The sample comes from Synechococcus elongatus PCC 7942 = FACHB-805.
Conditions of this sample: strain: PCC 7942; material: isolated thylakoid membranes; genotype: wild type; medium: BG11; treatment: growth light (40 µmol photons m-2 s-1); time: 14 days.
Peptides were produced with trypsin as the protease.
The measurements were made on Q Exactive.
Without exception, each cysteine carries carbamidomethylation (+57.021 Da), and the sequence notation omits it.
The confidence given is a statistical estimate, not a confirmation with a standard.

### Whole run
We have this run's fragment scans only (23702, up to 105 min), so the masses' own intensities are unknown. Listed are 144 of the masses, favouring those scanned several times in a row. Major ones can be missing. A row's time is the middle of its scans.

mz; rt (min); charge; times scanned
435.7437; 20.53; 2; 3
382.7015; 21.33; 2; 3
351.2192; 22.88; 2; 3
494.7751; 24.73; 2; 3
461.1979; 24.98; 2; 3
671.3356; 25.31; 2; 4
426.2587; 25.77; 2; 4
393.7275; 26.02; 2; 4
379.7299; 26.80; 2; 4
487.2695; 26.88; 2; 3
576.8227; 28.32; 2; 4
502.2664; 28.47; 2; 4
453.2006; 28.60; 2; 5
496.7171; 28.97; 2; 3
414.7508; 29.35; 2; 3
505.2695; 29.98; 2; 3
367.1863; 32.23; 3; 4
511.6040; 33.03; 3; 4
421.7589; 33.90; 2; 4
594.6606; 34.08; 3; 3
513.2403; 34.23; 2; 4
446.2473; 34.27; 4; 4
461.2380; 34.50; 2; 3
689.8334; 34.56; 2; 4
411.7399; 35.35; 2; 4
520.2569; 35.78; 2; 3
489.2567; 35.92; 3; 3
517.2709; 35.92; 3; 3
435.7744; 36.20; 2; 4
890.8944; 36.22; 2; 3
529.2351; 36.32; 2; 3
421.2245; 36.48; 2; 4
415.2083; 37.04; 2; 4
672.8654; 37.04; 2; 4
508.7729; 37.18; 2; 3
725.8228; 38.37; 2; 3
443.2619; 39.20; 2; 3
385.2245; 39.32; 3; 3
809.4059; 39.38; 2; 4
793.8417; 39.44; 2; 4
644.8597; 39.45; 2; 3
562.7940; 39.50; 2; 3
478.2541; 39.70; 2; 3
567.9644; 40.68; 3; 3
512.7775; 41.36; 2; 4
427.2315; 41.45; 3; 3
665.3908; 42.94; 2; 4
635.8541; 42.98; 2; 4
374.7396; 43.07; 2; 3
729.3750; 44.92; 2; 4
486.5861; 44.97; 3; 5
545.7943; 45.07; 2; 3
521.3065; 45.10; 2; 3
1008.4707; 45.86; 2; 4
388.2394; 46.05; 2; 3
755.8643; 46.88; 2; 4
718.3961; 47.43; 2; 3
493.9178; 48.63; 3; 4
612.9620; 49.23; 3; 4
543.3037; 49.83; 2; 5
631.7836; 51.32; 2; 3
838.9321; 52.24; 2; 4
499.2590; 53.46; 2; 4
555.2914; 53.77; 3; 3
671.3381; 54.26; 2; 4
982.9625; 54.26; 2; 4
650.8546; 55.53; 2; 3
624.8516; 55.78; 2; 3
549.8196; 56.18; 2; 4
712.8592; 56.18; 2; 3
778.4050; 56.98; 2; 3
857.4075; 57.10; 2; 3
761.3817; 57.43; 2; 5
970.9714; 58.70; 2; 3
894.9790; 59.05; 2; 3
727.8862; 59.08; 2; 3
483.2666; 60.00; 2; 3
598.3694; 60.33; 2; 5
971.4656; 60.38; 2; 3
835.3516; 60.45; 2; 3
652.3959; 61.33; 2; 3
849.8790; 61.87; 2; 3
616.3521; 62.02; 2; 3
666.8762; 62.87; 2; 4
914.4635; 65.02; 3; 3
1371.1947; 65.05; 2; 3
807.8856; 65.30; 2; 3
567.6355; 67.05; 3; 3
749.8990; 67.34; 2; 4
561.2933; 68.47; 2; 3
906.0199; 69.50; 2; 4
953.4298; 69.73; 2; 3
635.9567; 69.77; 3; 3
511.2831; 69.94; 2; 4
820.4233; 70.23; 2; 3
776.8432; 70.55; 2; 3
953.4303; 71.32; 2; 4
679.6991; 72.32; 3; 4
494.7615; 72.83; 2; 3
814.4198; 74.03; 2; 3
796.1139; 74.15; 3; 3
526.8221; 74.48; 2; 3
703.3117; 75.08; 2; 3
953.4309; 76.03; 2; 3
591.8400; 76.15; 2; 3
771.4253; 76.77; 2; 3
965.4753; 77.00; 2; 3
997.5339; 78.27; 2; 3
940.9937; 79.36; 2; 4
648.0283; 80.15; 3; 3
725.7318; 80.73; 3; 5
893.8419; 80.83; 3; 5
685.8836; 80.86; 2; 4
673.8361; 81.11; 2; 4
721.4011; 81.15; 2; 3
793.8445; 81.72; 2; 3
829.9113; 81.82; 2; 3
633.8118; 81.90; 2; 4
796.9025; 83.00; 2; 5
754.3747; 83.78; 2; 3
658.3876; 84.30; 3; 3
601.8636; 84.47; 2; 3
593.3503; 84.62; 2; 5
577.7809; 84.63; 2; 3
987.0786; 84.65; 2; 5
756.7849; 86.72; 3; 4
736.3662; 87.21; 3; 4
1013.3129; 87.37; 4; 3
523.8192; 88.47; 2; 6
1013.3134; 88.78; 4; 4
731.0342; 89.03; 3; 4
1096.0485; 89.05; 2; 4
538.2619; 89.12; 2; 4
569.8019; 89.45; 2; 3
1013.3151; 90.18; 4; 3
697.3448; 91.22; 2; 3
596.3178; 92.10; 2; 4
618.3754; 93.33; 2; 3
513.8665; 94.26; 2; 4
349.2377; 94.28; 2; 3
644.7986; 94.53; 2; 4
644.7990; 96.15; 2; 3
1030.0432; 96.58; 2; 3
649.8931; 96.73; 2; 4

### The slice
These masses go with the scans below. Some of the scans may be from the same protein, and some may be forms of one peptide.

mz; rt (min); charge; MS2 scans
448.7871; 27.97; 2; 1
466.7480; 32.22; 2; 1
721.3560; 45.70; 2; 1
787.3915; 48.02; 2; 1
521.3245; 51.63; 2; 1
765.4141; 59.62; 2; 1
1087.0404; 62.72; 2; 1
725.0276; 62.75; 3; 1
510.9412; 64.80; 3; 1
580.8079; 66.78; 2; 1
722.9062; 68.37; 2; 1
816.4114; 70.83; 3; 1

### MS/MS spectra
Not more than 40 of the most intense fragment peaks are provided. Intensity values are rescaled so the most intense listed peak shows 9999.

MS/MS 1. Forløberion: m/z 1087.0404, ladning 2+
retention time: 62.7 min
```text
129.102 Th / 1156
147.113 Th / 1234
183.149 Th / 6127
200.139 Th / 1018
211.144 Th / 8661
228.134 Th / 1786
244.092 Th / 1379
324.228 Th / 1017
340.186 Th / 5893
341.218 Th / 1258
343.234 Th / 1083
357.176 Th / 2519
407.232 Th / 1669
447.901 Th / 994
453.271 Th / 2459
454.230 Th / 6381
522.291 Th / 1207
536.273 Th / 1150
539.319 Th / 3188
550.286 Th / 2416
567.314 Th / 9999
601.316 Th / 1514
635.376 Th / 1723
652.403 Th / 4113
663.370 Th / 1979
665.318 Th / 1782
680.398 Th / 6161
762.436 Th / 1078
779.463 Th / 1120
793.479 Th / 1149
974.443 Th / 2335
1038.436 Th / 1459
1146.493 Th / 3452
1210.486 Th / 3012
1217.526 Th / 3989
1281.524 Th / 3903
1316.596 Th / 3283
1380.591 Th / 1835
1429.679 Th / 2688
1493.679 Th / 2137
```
Best candidate: IPLENILVAGDSGNDEEM(+15.99)LK
Confidence: 99%
From: sucrose-phosphate synthase (Synpcc7942_0808, Q31Q29)
Fragment annotation:
```text
129.102 Th / 1156 = y1-H2O
147.113 Th / 1234 = y1
183.149 Th / 6127 = a2
200.139 Th / 1018 = internal NI-CO
211.144 Th / 8661 = b2
228.134 Th / 1786 = internal NI
244.092 Th / 1379 = internal EN
324.228 Th / 1017 = b3
340.186 Th / 5893 = internal PLE
341.218 Th / 1258 = internal NIL
343.234 Th / 1083 = y3-CH4SO
357.176 Th / 2519 = internal LEN
407.232 Th / 1669 = y3
447.901 Th / 994 = unassigned
453.271 Th / 2459 = b4
454.230 Th / 6381 = internal PLEN
522.291 Th / 1207 = unassigned
536.273 Th / 1150 = y4
539.319 Th / 3188 = a5
550.286 Th / 2416 = b5-NH3
567.314 Th / 9999 = b5
601.316 Th / 1514 = y5-CH4SO
635.376 Th / 1723 = unassigned
652.403 Th / 4113 = a6
663.370 Th / 1979 = b6-NH3
665.318 Th / 1782 = y5
680.398 Th / 6161 = b6
762.436 Th / 1078 = unassigned
779.463 Th / 1120 = unassigned
793.479 Th / 1149 = b7
974.443 Th / 2335 = y9-CH4SO
1038.436 Th / 1459 = y9
1146.493 Th / 3452 = y11-CH4SO
1210.486 Th / 3012 = y11
1217.526 Th / 3989 = y12-CH4SO
1281.524 Th / 3903 = y12
1316.596 Th / 3283 = y13-CH4SO
1380.591 Th / 1835 = y13
1429.679 Th / 2688 = y14-CH4SO
1493.679 Th / 2137 = y14
```

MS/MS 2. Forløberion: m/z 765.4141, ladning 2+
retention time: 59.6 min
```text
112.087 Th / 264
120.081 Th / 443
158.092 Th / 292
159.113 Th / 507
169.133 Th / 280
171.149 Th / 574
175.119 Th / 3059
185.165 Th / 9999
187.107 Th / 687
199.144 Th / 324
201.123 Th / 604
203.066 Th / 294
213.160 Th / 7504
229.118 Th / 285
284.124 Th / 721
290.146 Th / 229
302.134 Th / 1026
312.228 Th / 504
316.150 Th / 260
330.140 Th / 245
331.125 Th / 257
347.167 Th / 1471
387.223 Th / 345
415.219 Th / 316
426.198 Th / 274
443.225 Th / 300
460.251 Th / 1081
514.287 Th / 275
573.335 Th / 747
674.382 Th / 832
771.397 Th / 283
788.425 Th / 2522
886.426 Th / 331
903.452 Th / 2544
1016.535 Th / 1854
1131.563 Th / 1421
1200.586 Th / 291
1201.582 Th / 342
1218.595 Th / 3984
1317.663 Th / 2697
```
Best candidate: LVVSDIDNTLLGDR
Confidence: 99%
From: sucrose-phosphate synthase (Synpcc7942_0808, Q31Q29)
Fragment annotation:
```text
112.087 Th / 264 = imm R-NH3
120.081 Th / 443 = unassigned
158.092 Th / 292 = y1-NH3
159.113 Th / 507 = internal VS-CO
169.133 Th / 280 = unassigned
171.149 Th / 574 = internal VV-CO
175.119 Th / 3059 = y1
185.165 Th / 9999 = a2
187.107 Th / 687 = internal VS
199.144 Th / 324 = internal VV
201.123 Th / 604 = internal DI-CO
203.066 Th / 294 = internal SD
213.160 Th / 7504 = b2
229.118 Th / 285 = internal DI
284.124 Th / 721 = internal VSD-H2O
290.146 Th / 229 = y2
302.134 Th / 1026 = internal VSD
312.228 Th / 504 = b3
316.150 Th / 260 = internal SDI
330.140 Th / 245 = y3-NH3
331.125 Th / 257 = internal DNT
347.167 Th / 1471 = y3
387.223 Th / 345 = unassigned
415.219 Th / 316 = internal VSDI
426.198 Th / 274 = unassigned
443.225 Th / 300 = y4-NH3
460.251 Th / 1081 = y4
514.287 Th / 275 = b5
573.335 Th / 747 = y5
674.382 Th / 832 = y6
771.397 Th / 283 = y7-NH3
788.425 Th / 2522 = y7
886.426 Th / 331 = y8-NH3
903.452 Th / 2544 = y8
1016.535 Th / 1854 = y9
1131.563 Th / 1421 = y10
1200.586 Th / 291 = y11-H2O
1201.582 Th / 342 = y11-H2O iso1
1218.595 Th / 3984 = y11
1317.663 Th / 2697 = y12
```

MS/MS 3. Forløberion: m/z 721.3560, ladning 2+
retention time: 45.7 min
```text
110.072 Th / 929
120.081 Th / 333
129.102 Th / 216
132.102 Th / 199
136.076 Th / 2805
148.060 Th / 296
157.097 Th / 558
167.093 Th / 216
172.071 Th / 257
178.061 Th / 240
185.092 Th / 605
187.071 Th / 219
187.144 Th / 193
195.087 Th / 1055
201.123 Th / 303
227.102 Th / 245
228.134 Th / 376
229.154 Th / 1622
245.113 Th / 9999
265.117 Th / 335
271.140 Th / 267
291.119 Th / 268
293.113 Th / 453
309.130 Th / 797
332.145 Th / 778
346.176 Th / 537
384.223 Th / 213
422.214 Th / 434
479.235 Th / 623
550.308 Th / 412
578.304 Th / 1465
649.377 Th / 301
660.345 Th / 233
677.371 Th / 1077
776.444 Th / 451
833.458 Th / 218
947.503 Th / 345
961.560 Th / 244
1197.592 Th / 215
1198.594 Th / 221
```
Best candidate: GHNLGVVVGNYSPE
Confidence: 99%
From: sucrose-phosphate synthase (Synpcc7942_0808, Q31Q29)
Fragment annotation:
```text
110.072 Th / 929 = imm H
120.081 Th / 333 = unassigned
129.102 Th / 216 = internal GV-CO
132.102 Th / 199 = unassigned
136.076 Th / 2805 = imm Y
148.060 Th / 296 = y1
157.097 Th / 558 = internal GV
167.093 Th / 216 = a2
172.071 Th / 257 = internal GN
178.061 Th / 240 = unassigned
185.092 Th / 605 = internal SP
187.071 Th / 219 = unassigned
187.144 Th / 193 = unassigned
195.087 Th / 1055 = b2
201.123 Th / 303 = unassigned
227.102 Th / 245 = y2-H2O
228.134 Th / 376 = internal NL
229.154 Th / 1622 = unassigned
245.113 Th / 9999 = y2
265.117 Th / 335 = unassigned
271.140 Th / 267 = internal VGN
291.119 Th / 268 = b3-H2O
293.113 Th / 453 = unassigned
309.130 Th / 797 = b3
332.145 Th / 778 = y3
346.176 Th / 537 = unassigned
384.223 Th / 213 = internal NLGV
422.214 Th / 434 = b4
479.235 Th / 623 = b5
550.308 Th / 412 = a6
578.304 Th / 1465 = b6
649.377 Th / 301 = a7
660.345 Th / 233 = b7-NH3
677.371 Th / 1077 = b7
776.444 Th / 451 = b8
833.458 Th / 218 = b9
947.503 Th / 345 = b10
961.560 Th / 244 = unassigned
1197.592 Th / 215 = b12
1198.594 Th / 221 = b12 iso1
```

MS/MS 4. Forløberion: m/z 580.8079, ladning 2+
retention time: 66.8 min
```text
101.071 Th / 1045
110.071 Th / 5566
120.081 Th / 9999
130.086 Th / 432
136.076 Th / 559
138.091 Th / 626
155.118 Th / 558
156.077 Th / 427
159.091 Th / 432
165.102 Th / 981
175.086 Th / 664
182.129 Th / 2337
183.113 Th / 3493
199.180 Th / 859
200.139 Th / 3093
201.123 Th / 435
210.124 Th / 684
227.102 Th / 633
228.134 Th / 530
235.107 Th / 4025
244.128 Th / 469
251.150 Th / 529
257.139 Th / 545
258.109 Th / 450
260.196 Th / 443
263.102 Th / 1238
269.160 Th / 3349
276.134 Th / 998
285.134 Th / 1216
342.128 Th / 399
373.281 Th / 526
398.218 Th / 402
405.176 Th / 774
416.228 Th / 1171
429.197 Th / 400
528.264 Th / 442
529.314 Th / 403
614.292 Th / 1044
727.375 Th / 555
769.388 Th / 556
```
Best candidate: QVFQEIFHL
Confidence: 99%
From: sucrose-phosphate synthase (Synpcc7942_0808, Q31Q29)
Fragment annotation:
```text
101.071 Th / 1045 = a1
110.071 Th / 5566 = imm H
120.081 Th / 9999 = imm F
130.086 Th / 432 = unassigned
136.076 Th / 559 = unassigned
138.091 Th / 626 = unassigned
155.118 Th / 558 = unassigned
156.077 Th / 427 = unassigned
159.091 Th / 432 = unassigned
165.102 Th / 981 = unassigned
175.086 Th / 664 = unassigned
182.129 Th / 2337 = unassigned
183.113 Th / 3493 = unassigned
199.180 Th / 859 = unassigned
200.139 Th / 3093 = a2
201.123 Th / 435 = unassigned
210.124 Th / 684 = b2-H2O
227.102 Th / 633 = unassigned
228.134 Th / 530 = b2
235.107 Th / 4025 = unassigned
244.128 Th / 469 = unassigned
251.150 Th / 529 = y2-H2O
257.139 Th / 545 = internal FH-CO
258.109 Th / 450 = internal QE
260.196 Th / 443 = unassigned
263.102 Th / 1238 = unassigned
269.160 Th / 3349 = y2
276.134 Th / 998 = internal FQ
285.134 Th / 1216 = internal FH
342.128 Th / 399 = unassigned
373.281 Th / 526 = unassigned
398.218 Th / 402 = y3-H2O
405.176 Th / 774 = internal FQE
416.228 Th / 1171 = y3
429.197 Th / 400 = unassigned
528.264 Th / 442 = unassigned
529.314 Th / 403 = y4
614.292 Th / 1044 = b5-H2O
727.375 Th / 555 = b6-H2O
769.388 Th / 556 = y6-NH3
```

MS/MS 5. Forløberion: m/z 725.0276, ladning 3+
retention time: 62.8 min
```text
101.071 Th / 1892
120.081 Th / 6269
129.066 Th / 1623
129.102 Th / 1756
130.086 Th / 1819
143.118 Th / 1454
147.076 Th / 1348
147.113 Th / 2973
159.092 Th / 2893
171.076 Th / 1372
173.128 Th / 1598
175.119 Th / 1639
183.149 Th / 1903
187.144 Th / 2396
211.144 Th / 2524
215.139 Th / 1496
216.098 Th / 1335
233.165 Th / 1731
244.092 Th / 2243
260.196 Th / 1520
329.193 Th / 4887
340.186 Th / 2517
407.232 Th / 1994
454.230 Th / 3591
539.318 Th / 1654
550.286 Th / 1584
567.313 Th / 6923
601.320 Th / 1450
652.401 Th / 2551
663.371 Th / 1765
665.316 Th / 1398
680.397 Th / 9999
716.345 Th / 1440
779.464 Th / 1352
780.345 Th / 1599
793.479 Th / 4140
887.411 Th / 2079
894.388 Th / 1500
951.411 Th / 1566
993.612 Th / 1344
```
The same neutral mass as scan 1, at another charge and at about the same time. The peaks in common include scan 1's b2, b5, b6, b7, y1, y3 and y5.
Best candidate: IPLENILVAGDSGNDEEM(+15.99)LK
Confidence: 99%
From: sucrose-phosphate synthase (Synpcc7942_0808, Q31Q29)
Fragment annotation:
```text
101.071 Th / 1892 = internal AG-CO
120.081 Th / 6269 = unassigned
129.066 Th / 1623 = internal AG
129.102 Th / 1756 = y1-H2O
130.086 Th / 1819 = y1-NH3
143.118 Th / 1454 = unassigned
147.076 Th / 1348 = unassigned
147.113 Th / 2973 = y1
159.092 Th / 2893 = unassigned
171.076 Th / 1372 = unassigned
173.128 Th / 1598 = unassigned
175.119 Th / 1639 = unassigned
183.149 Th / 1903 = a2
187.144 Th / 2396 = unassigned
211.144 Th / 2524 = b2
215.139 Th / 1496 = unassigned
216.098 Th / 1335 = internal EN-CO
233.165 Th / 1731 = unassigned
244.092 Th / 2243 = internal EN
260.196 Th / 1520 = y2
329.193 Th / 4887 = unassigned
340.186 Th / 2517 = internal PLE
407.232 Th / 1994 = y3
454.230 Th / 3591 = internal PLEN
539.318 Th / 1654 = a5
550.286 Th / 1584 = b5-NH3
567.313 Th / 6923 = b5
601.320 Th / 1450 = y5-CH4SO
652.401 Th / 2551 = a6
663.371 Th / 1765 = b6-NH3
665.316 Th / 1398 = y5
680.397 Th / 9999 = b6
716.345 Th / 1440 = y6-CH4SO
779.464 Th / 1352 = unassigned
780.345 Th / 1599 = y6
793.479 Th / 4140 = b7
887.411 Th / 2079 = y8-CH4SO
894.388 Th / 1500 = y7
951.411 Th / 1566 = y8
993.612 Th / 1344 = unassigned
```

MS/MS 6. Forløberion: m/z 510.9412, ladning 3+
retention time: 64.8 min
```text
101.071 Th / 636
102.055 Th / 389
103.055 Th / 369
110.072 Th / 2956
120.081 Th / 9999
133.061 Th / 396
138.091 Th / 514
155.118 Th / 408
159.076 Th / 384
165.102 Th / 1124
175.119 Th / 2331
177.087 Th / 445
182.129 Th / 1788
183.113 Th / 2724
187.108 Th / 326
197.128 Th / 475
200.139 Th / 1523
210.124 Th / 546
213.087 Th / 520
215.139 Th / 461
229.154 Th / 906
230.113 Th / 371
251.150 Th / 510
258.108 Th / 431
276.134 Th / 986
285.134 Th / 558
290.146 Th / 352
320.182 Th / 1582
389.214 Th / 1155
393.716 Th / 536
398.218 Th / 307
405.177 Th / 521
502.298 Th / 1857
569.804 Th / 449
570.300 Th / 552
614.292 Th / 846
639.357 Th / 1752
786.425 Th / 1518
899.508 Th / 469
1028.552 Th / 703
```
Against scan 4, this peptide measures about 370.20 Da heavier. Shifted by that mass: scan 4's y2 to 639.357 (y5 here), y3 to 786.425 (y6 here), y4 to 899.508 (y7 here).
Best candidate: QVFQEIFHLVDR
Confidence: 99%
From: sucrose-phosphate synthase (Synpcc7942_0808, Q31Q29)
Fragment annotation:
```text
101.071 Th / 636 = a1
102.055 Th / 389 = imm E
103.055 Th / 369 = unassigned
110.072 Th / 2956 = imm H
120.081 Th / 9999 = imm F
133.061 Th / 396 = unassigned
138.091 Th / 514 = unassigned
155.118 Th / 408 = unassigned
159.076 Th / 384 = unassigned
165.102 Th / 1124 = unassigned
175.119 Th / 2331 = y1
177.087 Th / 445 = unassigned
182.129 Th / 1788 = unassigned
183.113 Th / 2724 = unassigned
187.108 Th / 326 = unassigned
197.128 Th / 475 = unassigned
200.139 Th / 1523 = a2
210.124 Th / 546 = b2-H2O
213.087 Th / 520 = unassigned
215.139 Th / 461 = unassigned
229.154 Th / 906 = unassigned
230.113 Th / 371 = internal QE-CO
251.150 Th / 510 = internal HL
258.108 Th / 431 = internal QE
276.134 Th / 986 = internal FQ
285.134 Th / 558 = internal FH
290.146 Th / 352 = y2
320.182 Th / 1582 = y5++
389.214 Th / 1155 = y3
393.716 Th / 536 = y6++
398.218 Th / 307 = internal IFH
405.177 Th / 521 = internal FQE
502.298 Th / 1857 = y4
569.804 Th / 449 = y9-H2O++
570.300 Th / 552 = y9-NH3++
614.292 Th / 846 = b5-H2O
639.357 Th / 1752 = y5
786.425 Th / 1518 = y6
899.508 Th / 469 = y7
1028.552 Th / 703 = y8
```

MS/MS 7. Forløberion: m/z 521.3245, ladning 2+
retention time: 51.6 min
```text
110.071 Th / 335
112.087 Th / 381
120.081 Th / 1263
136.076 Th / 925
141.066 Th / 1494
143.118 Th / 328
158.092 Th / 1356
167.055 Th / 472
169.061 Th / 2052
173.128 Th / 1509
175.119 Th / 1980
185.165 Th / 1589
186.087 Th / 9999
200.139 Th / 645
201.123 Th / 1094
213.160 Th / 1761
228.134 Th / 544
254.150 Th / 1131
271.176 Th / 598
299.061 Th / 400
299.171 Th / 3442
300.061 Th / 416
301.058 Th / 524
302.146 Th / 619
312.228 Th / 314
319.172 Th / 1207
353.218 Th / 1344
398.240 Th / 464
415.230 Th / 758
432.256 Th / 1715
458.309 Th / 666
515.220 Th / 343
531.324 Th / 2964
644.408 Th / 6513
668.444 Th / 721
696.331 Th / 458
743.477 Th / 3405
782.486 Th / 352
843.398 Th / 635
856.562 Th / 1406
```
Best candidate: ANLVLVLGSR
Confidence: 99%
From: sucrose-phosphate synthase (Synpcc7942_0808, Q31Q29)
Fragment annotation:
```text
110.071 Th / 335 = unassigned
112.087 Th / 381 = imm R-NH3
120.081 Th / 1263 = unassigned
136.076 Th / 925 = unassigned
141.066 Th / 1494 = unassigned
143.118 Th / 328 = unassigned
158.092 Th / 1356 = a2
167.055 Th / 472 = unassigned
169.061 Th / 2052 = b2-NH3
173.128 Th / 1509 = unassigned
175.119 Th / 1980 = y1
185.165 Th / 1589 = internal LV-CO
186.087 Th / 9999 = b2
200.139 Th / 645 = internal NL-CO
201.123 Th / 1094 = unassigned
213.160 Th / 1761 = internal LV
228.134 Th / 544 = internal NL
254.150 Th / 1131 = unassigned
271.176 Th / 598 = a3
299.061 Th / 400 = unassigned
299.171 Th / 3442 = b3
300.061 Th / 416 = unassigned
301.058 Th / 524 = unassigned
302.146 Th / 619 = y3-NH3
312.228 Th / 314 = internal VLV
319.172 Th / 1207 = y3
353.218 Th / 1344 = unassigned
398.240 Th / 464 = b4
415.230 Th / 758 = y4-NH3
432.256 Th / 1715 = y4
458.309 Th / 666 = unassigned
515.220 Th / 343 = unassigned
531.324 Th / 2964 = y5
644.408 Th / 6513 = y6
668.444 Th / 721 = unassigned
696.331 Th / 458 = unassigned
743.477 Th / 3405 = y7
782.486 Th / 352 = unassigned
843.398 Th / 635 = unassigned
856.562 Th / 1406 = y8
```

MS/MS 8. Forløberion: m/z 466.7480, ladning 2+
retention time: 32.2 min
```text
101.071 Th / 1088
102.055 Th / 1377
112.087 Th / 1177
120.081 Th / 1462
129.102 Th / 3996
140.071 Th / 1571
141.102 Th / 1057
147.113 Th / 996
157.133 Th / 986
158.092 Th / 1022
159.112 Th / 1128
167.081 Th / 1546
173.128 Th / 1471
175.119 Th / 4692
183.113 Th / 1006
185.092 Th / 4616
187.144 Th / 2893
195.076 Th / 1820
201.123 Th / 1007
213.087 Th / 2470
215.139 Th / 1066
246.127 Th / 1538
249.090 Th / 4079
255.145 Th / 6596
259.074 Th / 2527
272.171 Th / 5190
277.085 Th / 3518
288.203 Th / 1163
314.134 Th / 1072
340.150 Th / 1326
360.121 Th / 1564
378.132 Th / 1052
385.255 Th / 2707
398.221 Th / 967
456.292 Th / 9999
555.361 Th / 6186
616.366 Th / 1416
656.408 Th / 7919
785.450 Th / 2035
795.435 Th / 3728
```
Best candidate: M(+15.99)ETVALPR
Confidence: 99%
From: sucrose-phosphate synthase (Synpcc7942_0808, Q31Q29)
Fragment annotation:
```text
101.071 Th / 1088 = unassigned
102.055 Th / 1377 = imm E
112.087 Th / 1177 = imm R-NH3
120.081 Th / 1462 = unassigned
129.102 Th / 3996 = unassigned
140.071 Th / 1571 = unassigned
141.102 Th / 1057 = unassigned
147.113 Th / 996 = unassigned
157.133 Th / 986 = unassigned
158.092 Th / 1022 = y1-NH3
159.112 Th / 1128 = unassigned
167.081 Th / 1546 = unassigned
173.128 Th / 1471 = internal TV-CO
175.119 Th / 4692 = y1
183.113 Th / 1006 = internal TV-H2O
185.092 Th / 4616 = unassigned
187.144 Th / 2893 = unassigned
195.076 Th / 1820 = unassigned
201.123 Th / 1007 = internal TV
213.087 Th / 2470 = b2-CH4SO
215.139 Th / 1066 = unassigned
246.127 Th / 1538 = unassigned
249.090 Th / 4079 = a2
255.145 Th / 6596 = y2-NH3
259.074 Th / 2527 = b2-H2O
272.171 Th / 5190 = y2
277.085 Th / 3518 = b2
288.203 Th / 1163 = unassigned
314.134 Th / 1072 = b3-CH4SO
340.150 Th / 1326 = unassigned
360.121 Th / 1564 = b3-H2O
378.132 Th / 1052 = b3
385.255 Th / 2707 = y3
398.221 Th / 967 = unassigned
456.292 Th / 9999 = y4
555.361 Th / 6186 = y5
616.366 Th / 1416 = unassigned
656.408 Th / 7919 = y6
785.450 Th / 2035 = y7
795.435 Th / 3728 = unassigned
```

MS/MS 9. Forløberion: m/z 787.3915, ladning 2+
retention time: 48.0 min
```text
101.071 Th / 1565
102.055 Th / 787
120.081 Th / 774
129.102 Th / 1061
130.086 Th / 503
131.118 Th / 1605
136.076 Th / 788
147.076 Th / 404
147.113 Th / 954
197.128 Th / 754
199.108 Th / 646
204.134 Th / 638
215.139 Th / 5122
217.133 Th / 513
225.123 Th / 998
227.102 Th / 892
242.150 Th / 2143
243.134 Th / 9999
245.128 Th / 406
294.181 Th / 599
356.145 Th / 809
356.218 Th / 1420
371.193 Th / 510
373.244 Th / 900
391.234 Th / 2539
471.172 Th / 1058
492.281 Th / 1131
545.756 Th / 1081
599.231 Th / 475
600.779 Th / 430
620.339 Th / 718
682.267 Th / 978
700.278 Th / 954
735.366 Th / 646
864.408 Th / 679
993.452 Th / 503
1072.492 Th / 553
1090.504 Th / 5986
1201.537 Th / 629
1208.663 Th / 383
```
Best candidate: LELQPEEDQTPFK
Confidence: 99%
From: sucrose-phosphate synthase (Synpcc7942_0808, Q31Q29)
Fragment annotation:
```text
101.071 Th / 1565 = imm Q
102.055 Th / 787 = imm E
120.081 Th / 774 = imm F
129.102 Th / 1061 = y1-H2O
130.086 Th / 503 = y1-NH3
131.118 Th / 1605 = unassigned
136.076 Th / 788 = unassigned
147.076 Th / 404 = unassigned
147.113 Th / 954 = y1
197.128 Th / 754 = unassigned
199.108 Th / 646 = internal TP
204.134 Th / 638 = unassigned
215.139 Th / 5122 = a2
217.133 Th / 513 = internal PF-CO
225.123 Th / 998 = b2-H2O
227.102 Th / 892 = internal PE
242.150 Th / 2143 = internal LQ
243.134 Th / 9999 = b2
245.128 Th / 406 = internal PF
294.181 Th / 599 = y2
356.145 Th / 809 = internal PEE
356.218 Th / 1420 = b3
371.193 Th / 510 = internal ELQ
373.244 Th / 900 = unassigned
391.234 Th / 2539 = y3
471.172 Th / 1058 = internal PEED
492.281 Th / 1131 = y4
545.756 Th / 1081 = y9++
599.231 Th / 475 = internal PEEDQ
600.779 Th / 430 = y10-H2O++
620.339 Th / 718 = y5
682.267 Th / 978 = unassigned
700.278 Th / 954 = internal PEEDQT
735.366 Th / 646 = y6
864.408 Th / 679 = y7
993.452 Th / 503 = y8
1072.492 Th / 553 = y9-H2O
1090.504 Th / 5986 = y9
1201.537 Th / 629 = y10-NH3
1208.663 Th / 383 = unassigned
```

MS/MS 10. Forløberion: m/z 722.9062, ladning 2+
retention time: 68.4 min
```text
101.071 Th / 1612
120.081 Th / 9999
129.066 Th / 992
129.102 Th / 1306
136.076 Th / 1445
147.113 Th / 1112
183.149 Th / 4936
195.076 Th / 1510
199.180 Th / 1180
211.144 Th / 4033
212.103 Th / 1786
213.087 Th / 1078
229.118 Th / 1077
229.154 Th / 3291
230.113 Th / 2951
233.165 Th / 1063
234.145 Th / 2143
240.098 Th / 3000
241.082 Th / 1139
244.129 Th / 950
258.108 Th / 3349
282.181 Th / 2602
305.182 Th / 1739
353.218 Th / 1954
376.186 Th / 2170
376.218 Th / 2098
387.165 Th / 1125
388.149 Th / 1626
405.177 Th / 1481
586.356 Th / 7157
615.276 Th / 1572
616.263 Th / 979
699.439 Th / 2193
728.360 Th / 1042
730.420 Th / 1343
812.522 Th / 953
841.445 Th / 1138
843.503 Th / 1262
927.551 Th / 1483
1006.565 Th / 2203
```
Best candidate: QEFLDILPLAASK
Confidence: 99%
From: sucrose-phosphate synthase (Synpcc7942_0808, Q31Q29)
Fragment annotation:
```text
101.071 Th / 1612 = a1
120.081 Th / 9999 = imm F
129.066 Th / 992 = unassigned
129.102 Th / 1306 = y1-H2O
136.076 Th / 1445 = unassigned
147.113 Th / 1112 = y1
183.149 Th / 4936 = internal LP-CO
195.076 Th / 1510 = unassigned
199.180 Th / 1180 = unassigned
211.144 Th / 4033 = internal LP
212.103 Th / 1786 = unassigned
213.087 Th / 1078 = unassigned
229.118 Th / 1077 = internal LD
229.154 Th / 3291 = unassigned
230.113 Th / 2951 = a2
233.165 Th / 1063 = unassigned
234.145 Th / 2143 = y2
240.098 Th / 3000 = b2-H2O
241.082 Th / 1139 = b2-NH3
244.129 Th / 950 = unassigned
258.108 Th / 3349 = b2
282.181 Th / 2602 = internal PLA
305.182 Th / 1739 = y3
353.218 Th / 1954 = internal PLAA
376.186 Th / 2170 = internal FLD
376.218 Th / 2098 = y4
387.165 Th / 1125 = b3-H2O
388.149 Th / 1626 = b3-NH3
405.177 Th / 1481 = b3
586.356 Th / 7157 = y6
615.276 Th / 1572 = b5-H2O
616.263 Th / 979 = b5-NH3
699.439 Th / 2193 = y7
728.360 Th / 1042 = b6-H2O
730.420 Th / 1343 = unassigned
812.522 Th / 953 = y8
841.445 Th / 1138 = b7-H2O
843.503 Th / 1262 = unassigned
927.551 Th / 1483 = y9
1006.565 Th / 2203 = unassigned
```

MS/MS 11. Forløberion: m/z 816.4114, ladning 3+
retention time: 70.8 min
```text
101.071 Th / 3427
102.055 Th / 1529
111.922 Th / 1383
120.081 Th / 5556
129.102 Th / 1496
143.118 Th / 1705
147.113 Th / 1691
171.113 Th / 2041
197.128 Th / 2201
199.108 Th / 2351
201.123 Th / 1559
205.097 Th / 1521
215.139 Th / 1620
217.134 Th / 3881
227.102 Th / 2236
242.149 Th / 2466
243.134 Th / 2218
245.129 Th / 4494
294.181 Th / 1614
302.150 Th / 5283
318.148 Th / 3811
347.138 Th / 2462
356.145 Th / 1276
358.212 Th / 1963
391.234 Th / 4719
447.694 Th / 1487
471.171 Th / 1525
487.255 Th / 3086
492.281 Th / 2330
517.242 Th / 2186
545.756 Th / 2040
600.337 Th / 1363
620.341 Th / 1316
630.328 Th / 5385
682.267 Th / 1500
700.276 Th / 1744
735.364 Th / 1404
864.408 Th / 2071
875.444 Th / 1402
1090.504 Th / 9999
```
Compared with scan 9, the neutral mass is about 873.44 Da heavier. Recurring here: scan 9's y2, y3, y4, y5, y6, y7, y9 and y9++.
Best candidate: AVM(+15.99)AQLPFLELQPEEDQTPFK
Confidence: 99%
From: sucrose-phosphate synthase (Synpcc7942_0808, Q31Q29)
Fragment annotation:
```text
101.071 Th / 3427 = imm Q
102.055 Th / 1529 = imm E
111.922 Th / 1383 = unassigned
120.081 Th / 5556 = imm F
129.102 Th / 1496 = y1-H2O
143.118 Th / 1705 = a2
147.113 Th / 1691 = y1
171.113 Th / 2041 = b2
197.128 Th / 2201 = unassigned
199.108 Th / 2351 = internal TP
201.123 Th / 1559 = unassigned
205.097 Th / 1521 = unassigned
215.139 Th / 1620 = internal LE-CO
217.134 Th / 3881 = internal PF-CO
227.102 Th / 2236 = internal PE
242.149 Th / 2466 = internal QL
243.134 Th / 2218 = internal LE
245.129 Th / 4494 = internal PF
294.181 Th / 1614 = y2
302.150 Th / 5283 = unassigned
318.148 Th / 3811 = b3
347.138 Th / 2462 = internal M(+15.99)AQ
356.145 Th / 1276 = internal PEE
358.212 Th / 1963 = internal LPF
391.234 Th / 4719 = y3
447.694 Th / 1487 = unassigned
471.171 Th / 1525 = internal PEED
487.255 Th / 3086 = internal PFLE
492.281 Th / 2330 = y4
517.242 Th / 2186 = b5
545.756 Th / 2040 = y9++
600.337 Th / 1363 = internal PFLEL
620.341 Th / 1316 = y5
630.328 Th / 5385 = b6
682.267 Th / 1500 = unassigned
700.276 Th / 1744 = internal PEEDQT
735.364 Th / 1404 = y6
864.408 Th / 2071 = y7
875.444 Th / 1402 = unassigned
1090.504 Th / 9999 = y9
```

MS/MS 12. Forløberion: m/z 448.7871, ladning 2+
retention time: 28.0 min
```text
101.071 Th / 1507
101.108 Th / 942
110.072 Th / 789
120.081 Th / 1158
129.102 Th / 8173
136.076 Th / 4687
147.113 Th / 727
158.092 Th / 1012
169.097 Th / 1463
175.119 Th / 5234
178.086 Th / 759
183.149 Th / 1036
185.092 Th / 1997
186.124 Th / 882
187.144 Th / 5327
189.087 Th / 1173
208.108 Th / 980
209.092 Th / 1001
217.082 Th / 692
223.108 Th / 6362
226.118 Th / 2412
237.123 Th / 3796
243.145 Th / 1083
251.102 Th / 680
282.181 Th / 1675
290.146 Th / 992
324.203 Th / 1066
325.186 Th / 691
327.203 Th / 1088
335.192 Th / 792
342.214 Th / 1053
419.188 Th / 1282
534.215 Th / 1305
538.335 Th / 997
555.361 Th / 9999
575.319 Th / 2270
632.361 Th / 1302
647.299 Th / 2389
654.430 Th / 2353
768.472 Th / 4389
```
Best candidate: KNVPALVR
Confidence: 99%
From: sucrose-phosphate synthase (Synpcc7942_0808, Q31Q29)
Fragment annotation:
```text
101.071 Th / 1507 = unassigned
101.108 Th / 942 = a1
110.072 Th / 789 = unassigned
120.081 Th / 1158 = unassigned
129.102 Th / 8173 = unassigned
136.076 Th / 4687 = unassigned
147.113 Th / 727 = unassigned
158.092 Th / 1012 = y1-NH3
169.097 Th / 1463 = unassigned
175.119 Th / 5234 = y1
178.086 Th / 759 = unassigned
183.149 Th / 1036 = unassigned
185.092 Th / 1997 = unassigned
186.124 Th / 882 = unassigned
187.144 Th / 5327 = unassigned
189.087 Th / 1173 = unassigned
208.108 Th / 980 = unassigned
209.092 Th / 1001 = unassigned
217.082 Th / 692 = unassigned
223.108 Th / 6362 = unassigned
226.118 Th / 2412 = b2-NH3
237.123 Th / 3796 = unassigned
243.145 Th / 1083 = b2
251.102 Th / 680 = unassigned
282.181 Th / 1675 = internal PAL
290.146 Th / 992 = unassigned
324.203 Th / 1066 = b3-H2O
325.186 Th / 691 = b3-NH3
327.203 Th / 1088 = unassigned
335.192 Th / 792 = unassigned
342.214 Th / 1053 = b3
419.188 Th / 1282 = unassigned
534.215 Th / 1305 = unassigned
538.335 Th / 997 = y5-NH3
555.361 Th / 9999 = y5
575.319 Th / 2270 = unassigned
632.361 Th / 1302 = unassigned
647.299 Th / 2389 = unassigned
654.430 Th / 2353 = y6
768.472 Th / 4389 = y7
```

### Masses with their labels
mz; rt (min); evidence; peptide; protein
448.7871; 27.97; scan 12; KNVPALVR; sucrose-phosphate synthase (Q31Q29)
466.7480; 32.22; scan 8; M(+15.99)ETVALPR; sucrose-phosphate synthase (Q31Q29)
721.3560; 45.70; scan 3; GHNLGVVVGNYSPE; sucrose-phosphate synthase (Q31Q29)
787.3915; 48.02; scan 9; LELQPEEDQTPFK; sucrose-phosphate synthase (Q31Q29)
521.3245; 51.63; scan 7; ANLVLVLGSR; sucrose-phosphate synthase (Q31Q29)
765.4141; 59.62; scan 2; LVVSDIDNTLLGDR; sucrose-phosphate synthase (Q31Q29)
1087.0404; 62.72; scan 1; IPLENILVAGDSGNDEEM(+15.99)LK; sucrose-phosphate synthase (Q31Q29)
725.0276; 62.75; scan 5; IPLENILVAGDSGNDEEM(+15.99)LK; sucrose-phosphate synthase (Q31Q29)
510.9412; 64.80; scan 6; QVFQEIFHLVDR; sucrose-phosphate synthase (Q31Q29)
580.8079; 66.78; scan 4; QVFQEIFHL; sucrose-phosphate synthase (Q31Q29)
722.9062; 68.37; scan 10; QEFLDILPLAASK; sucrose-phosphate synthase (Q31Q29)
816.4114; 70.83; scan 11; AVM(+15.99)AQLPFLELQPEEDQTPFK; sucrose-phosphate synthase (Q31Q29)

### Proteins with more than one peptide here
- Scans 1, 2, 3, 4, 5, 6, 7, 8, 9, 10, 11 and 12: 11 peptides of sucrose-phosphate synthase (Synpcc7942_0808, Q31Q29). These scans cover residues 266-273, 285-294, 306-317, 443-450, 469-482, 562-582, 616-628 and 641-674 of its 709 residues.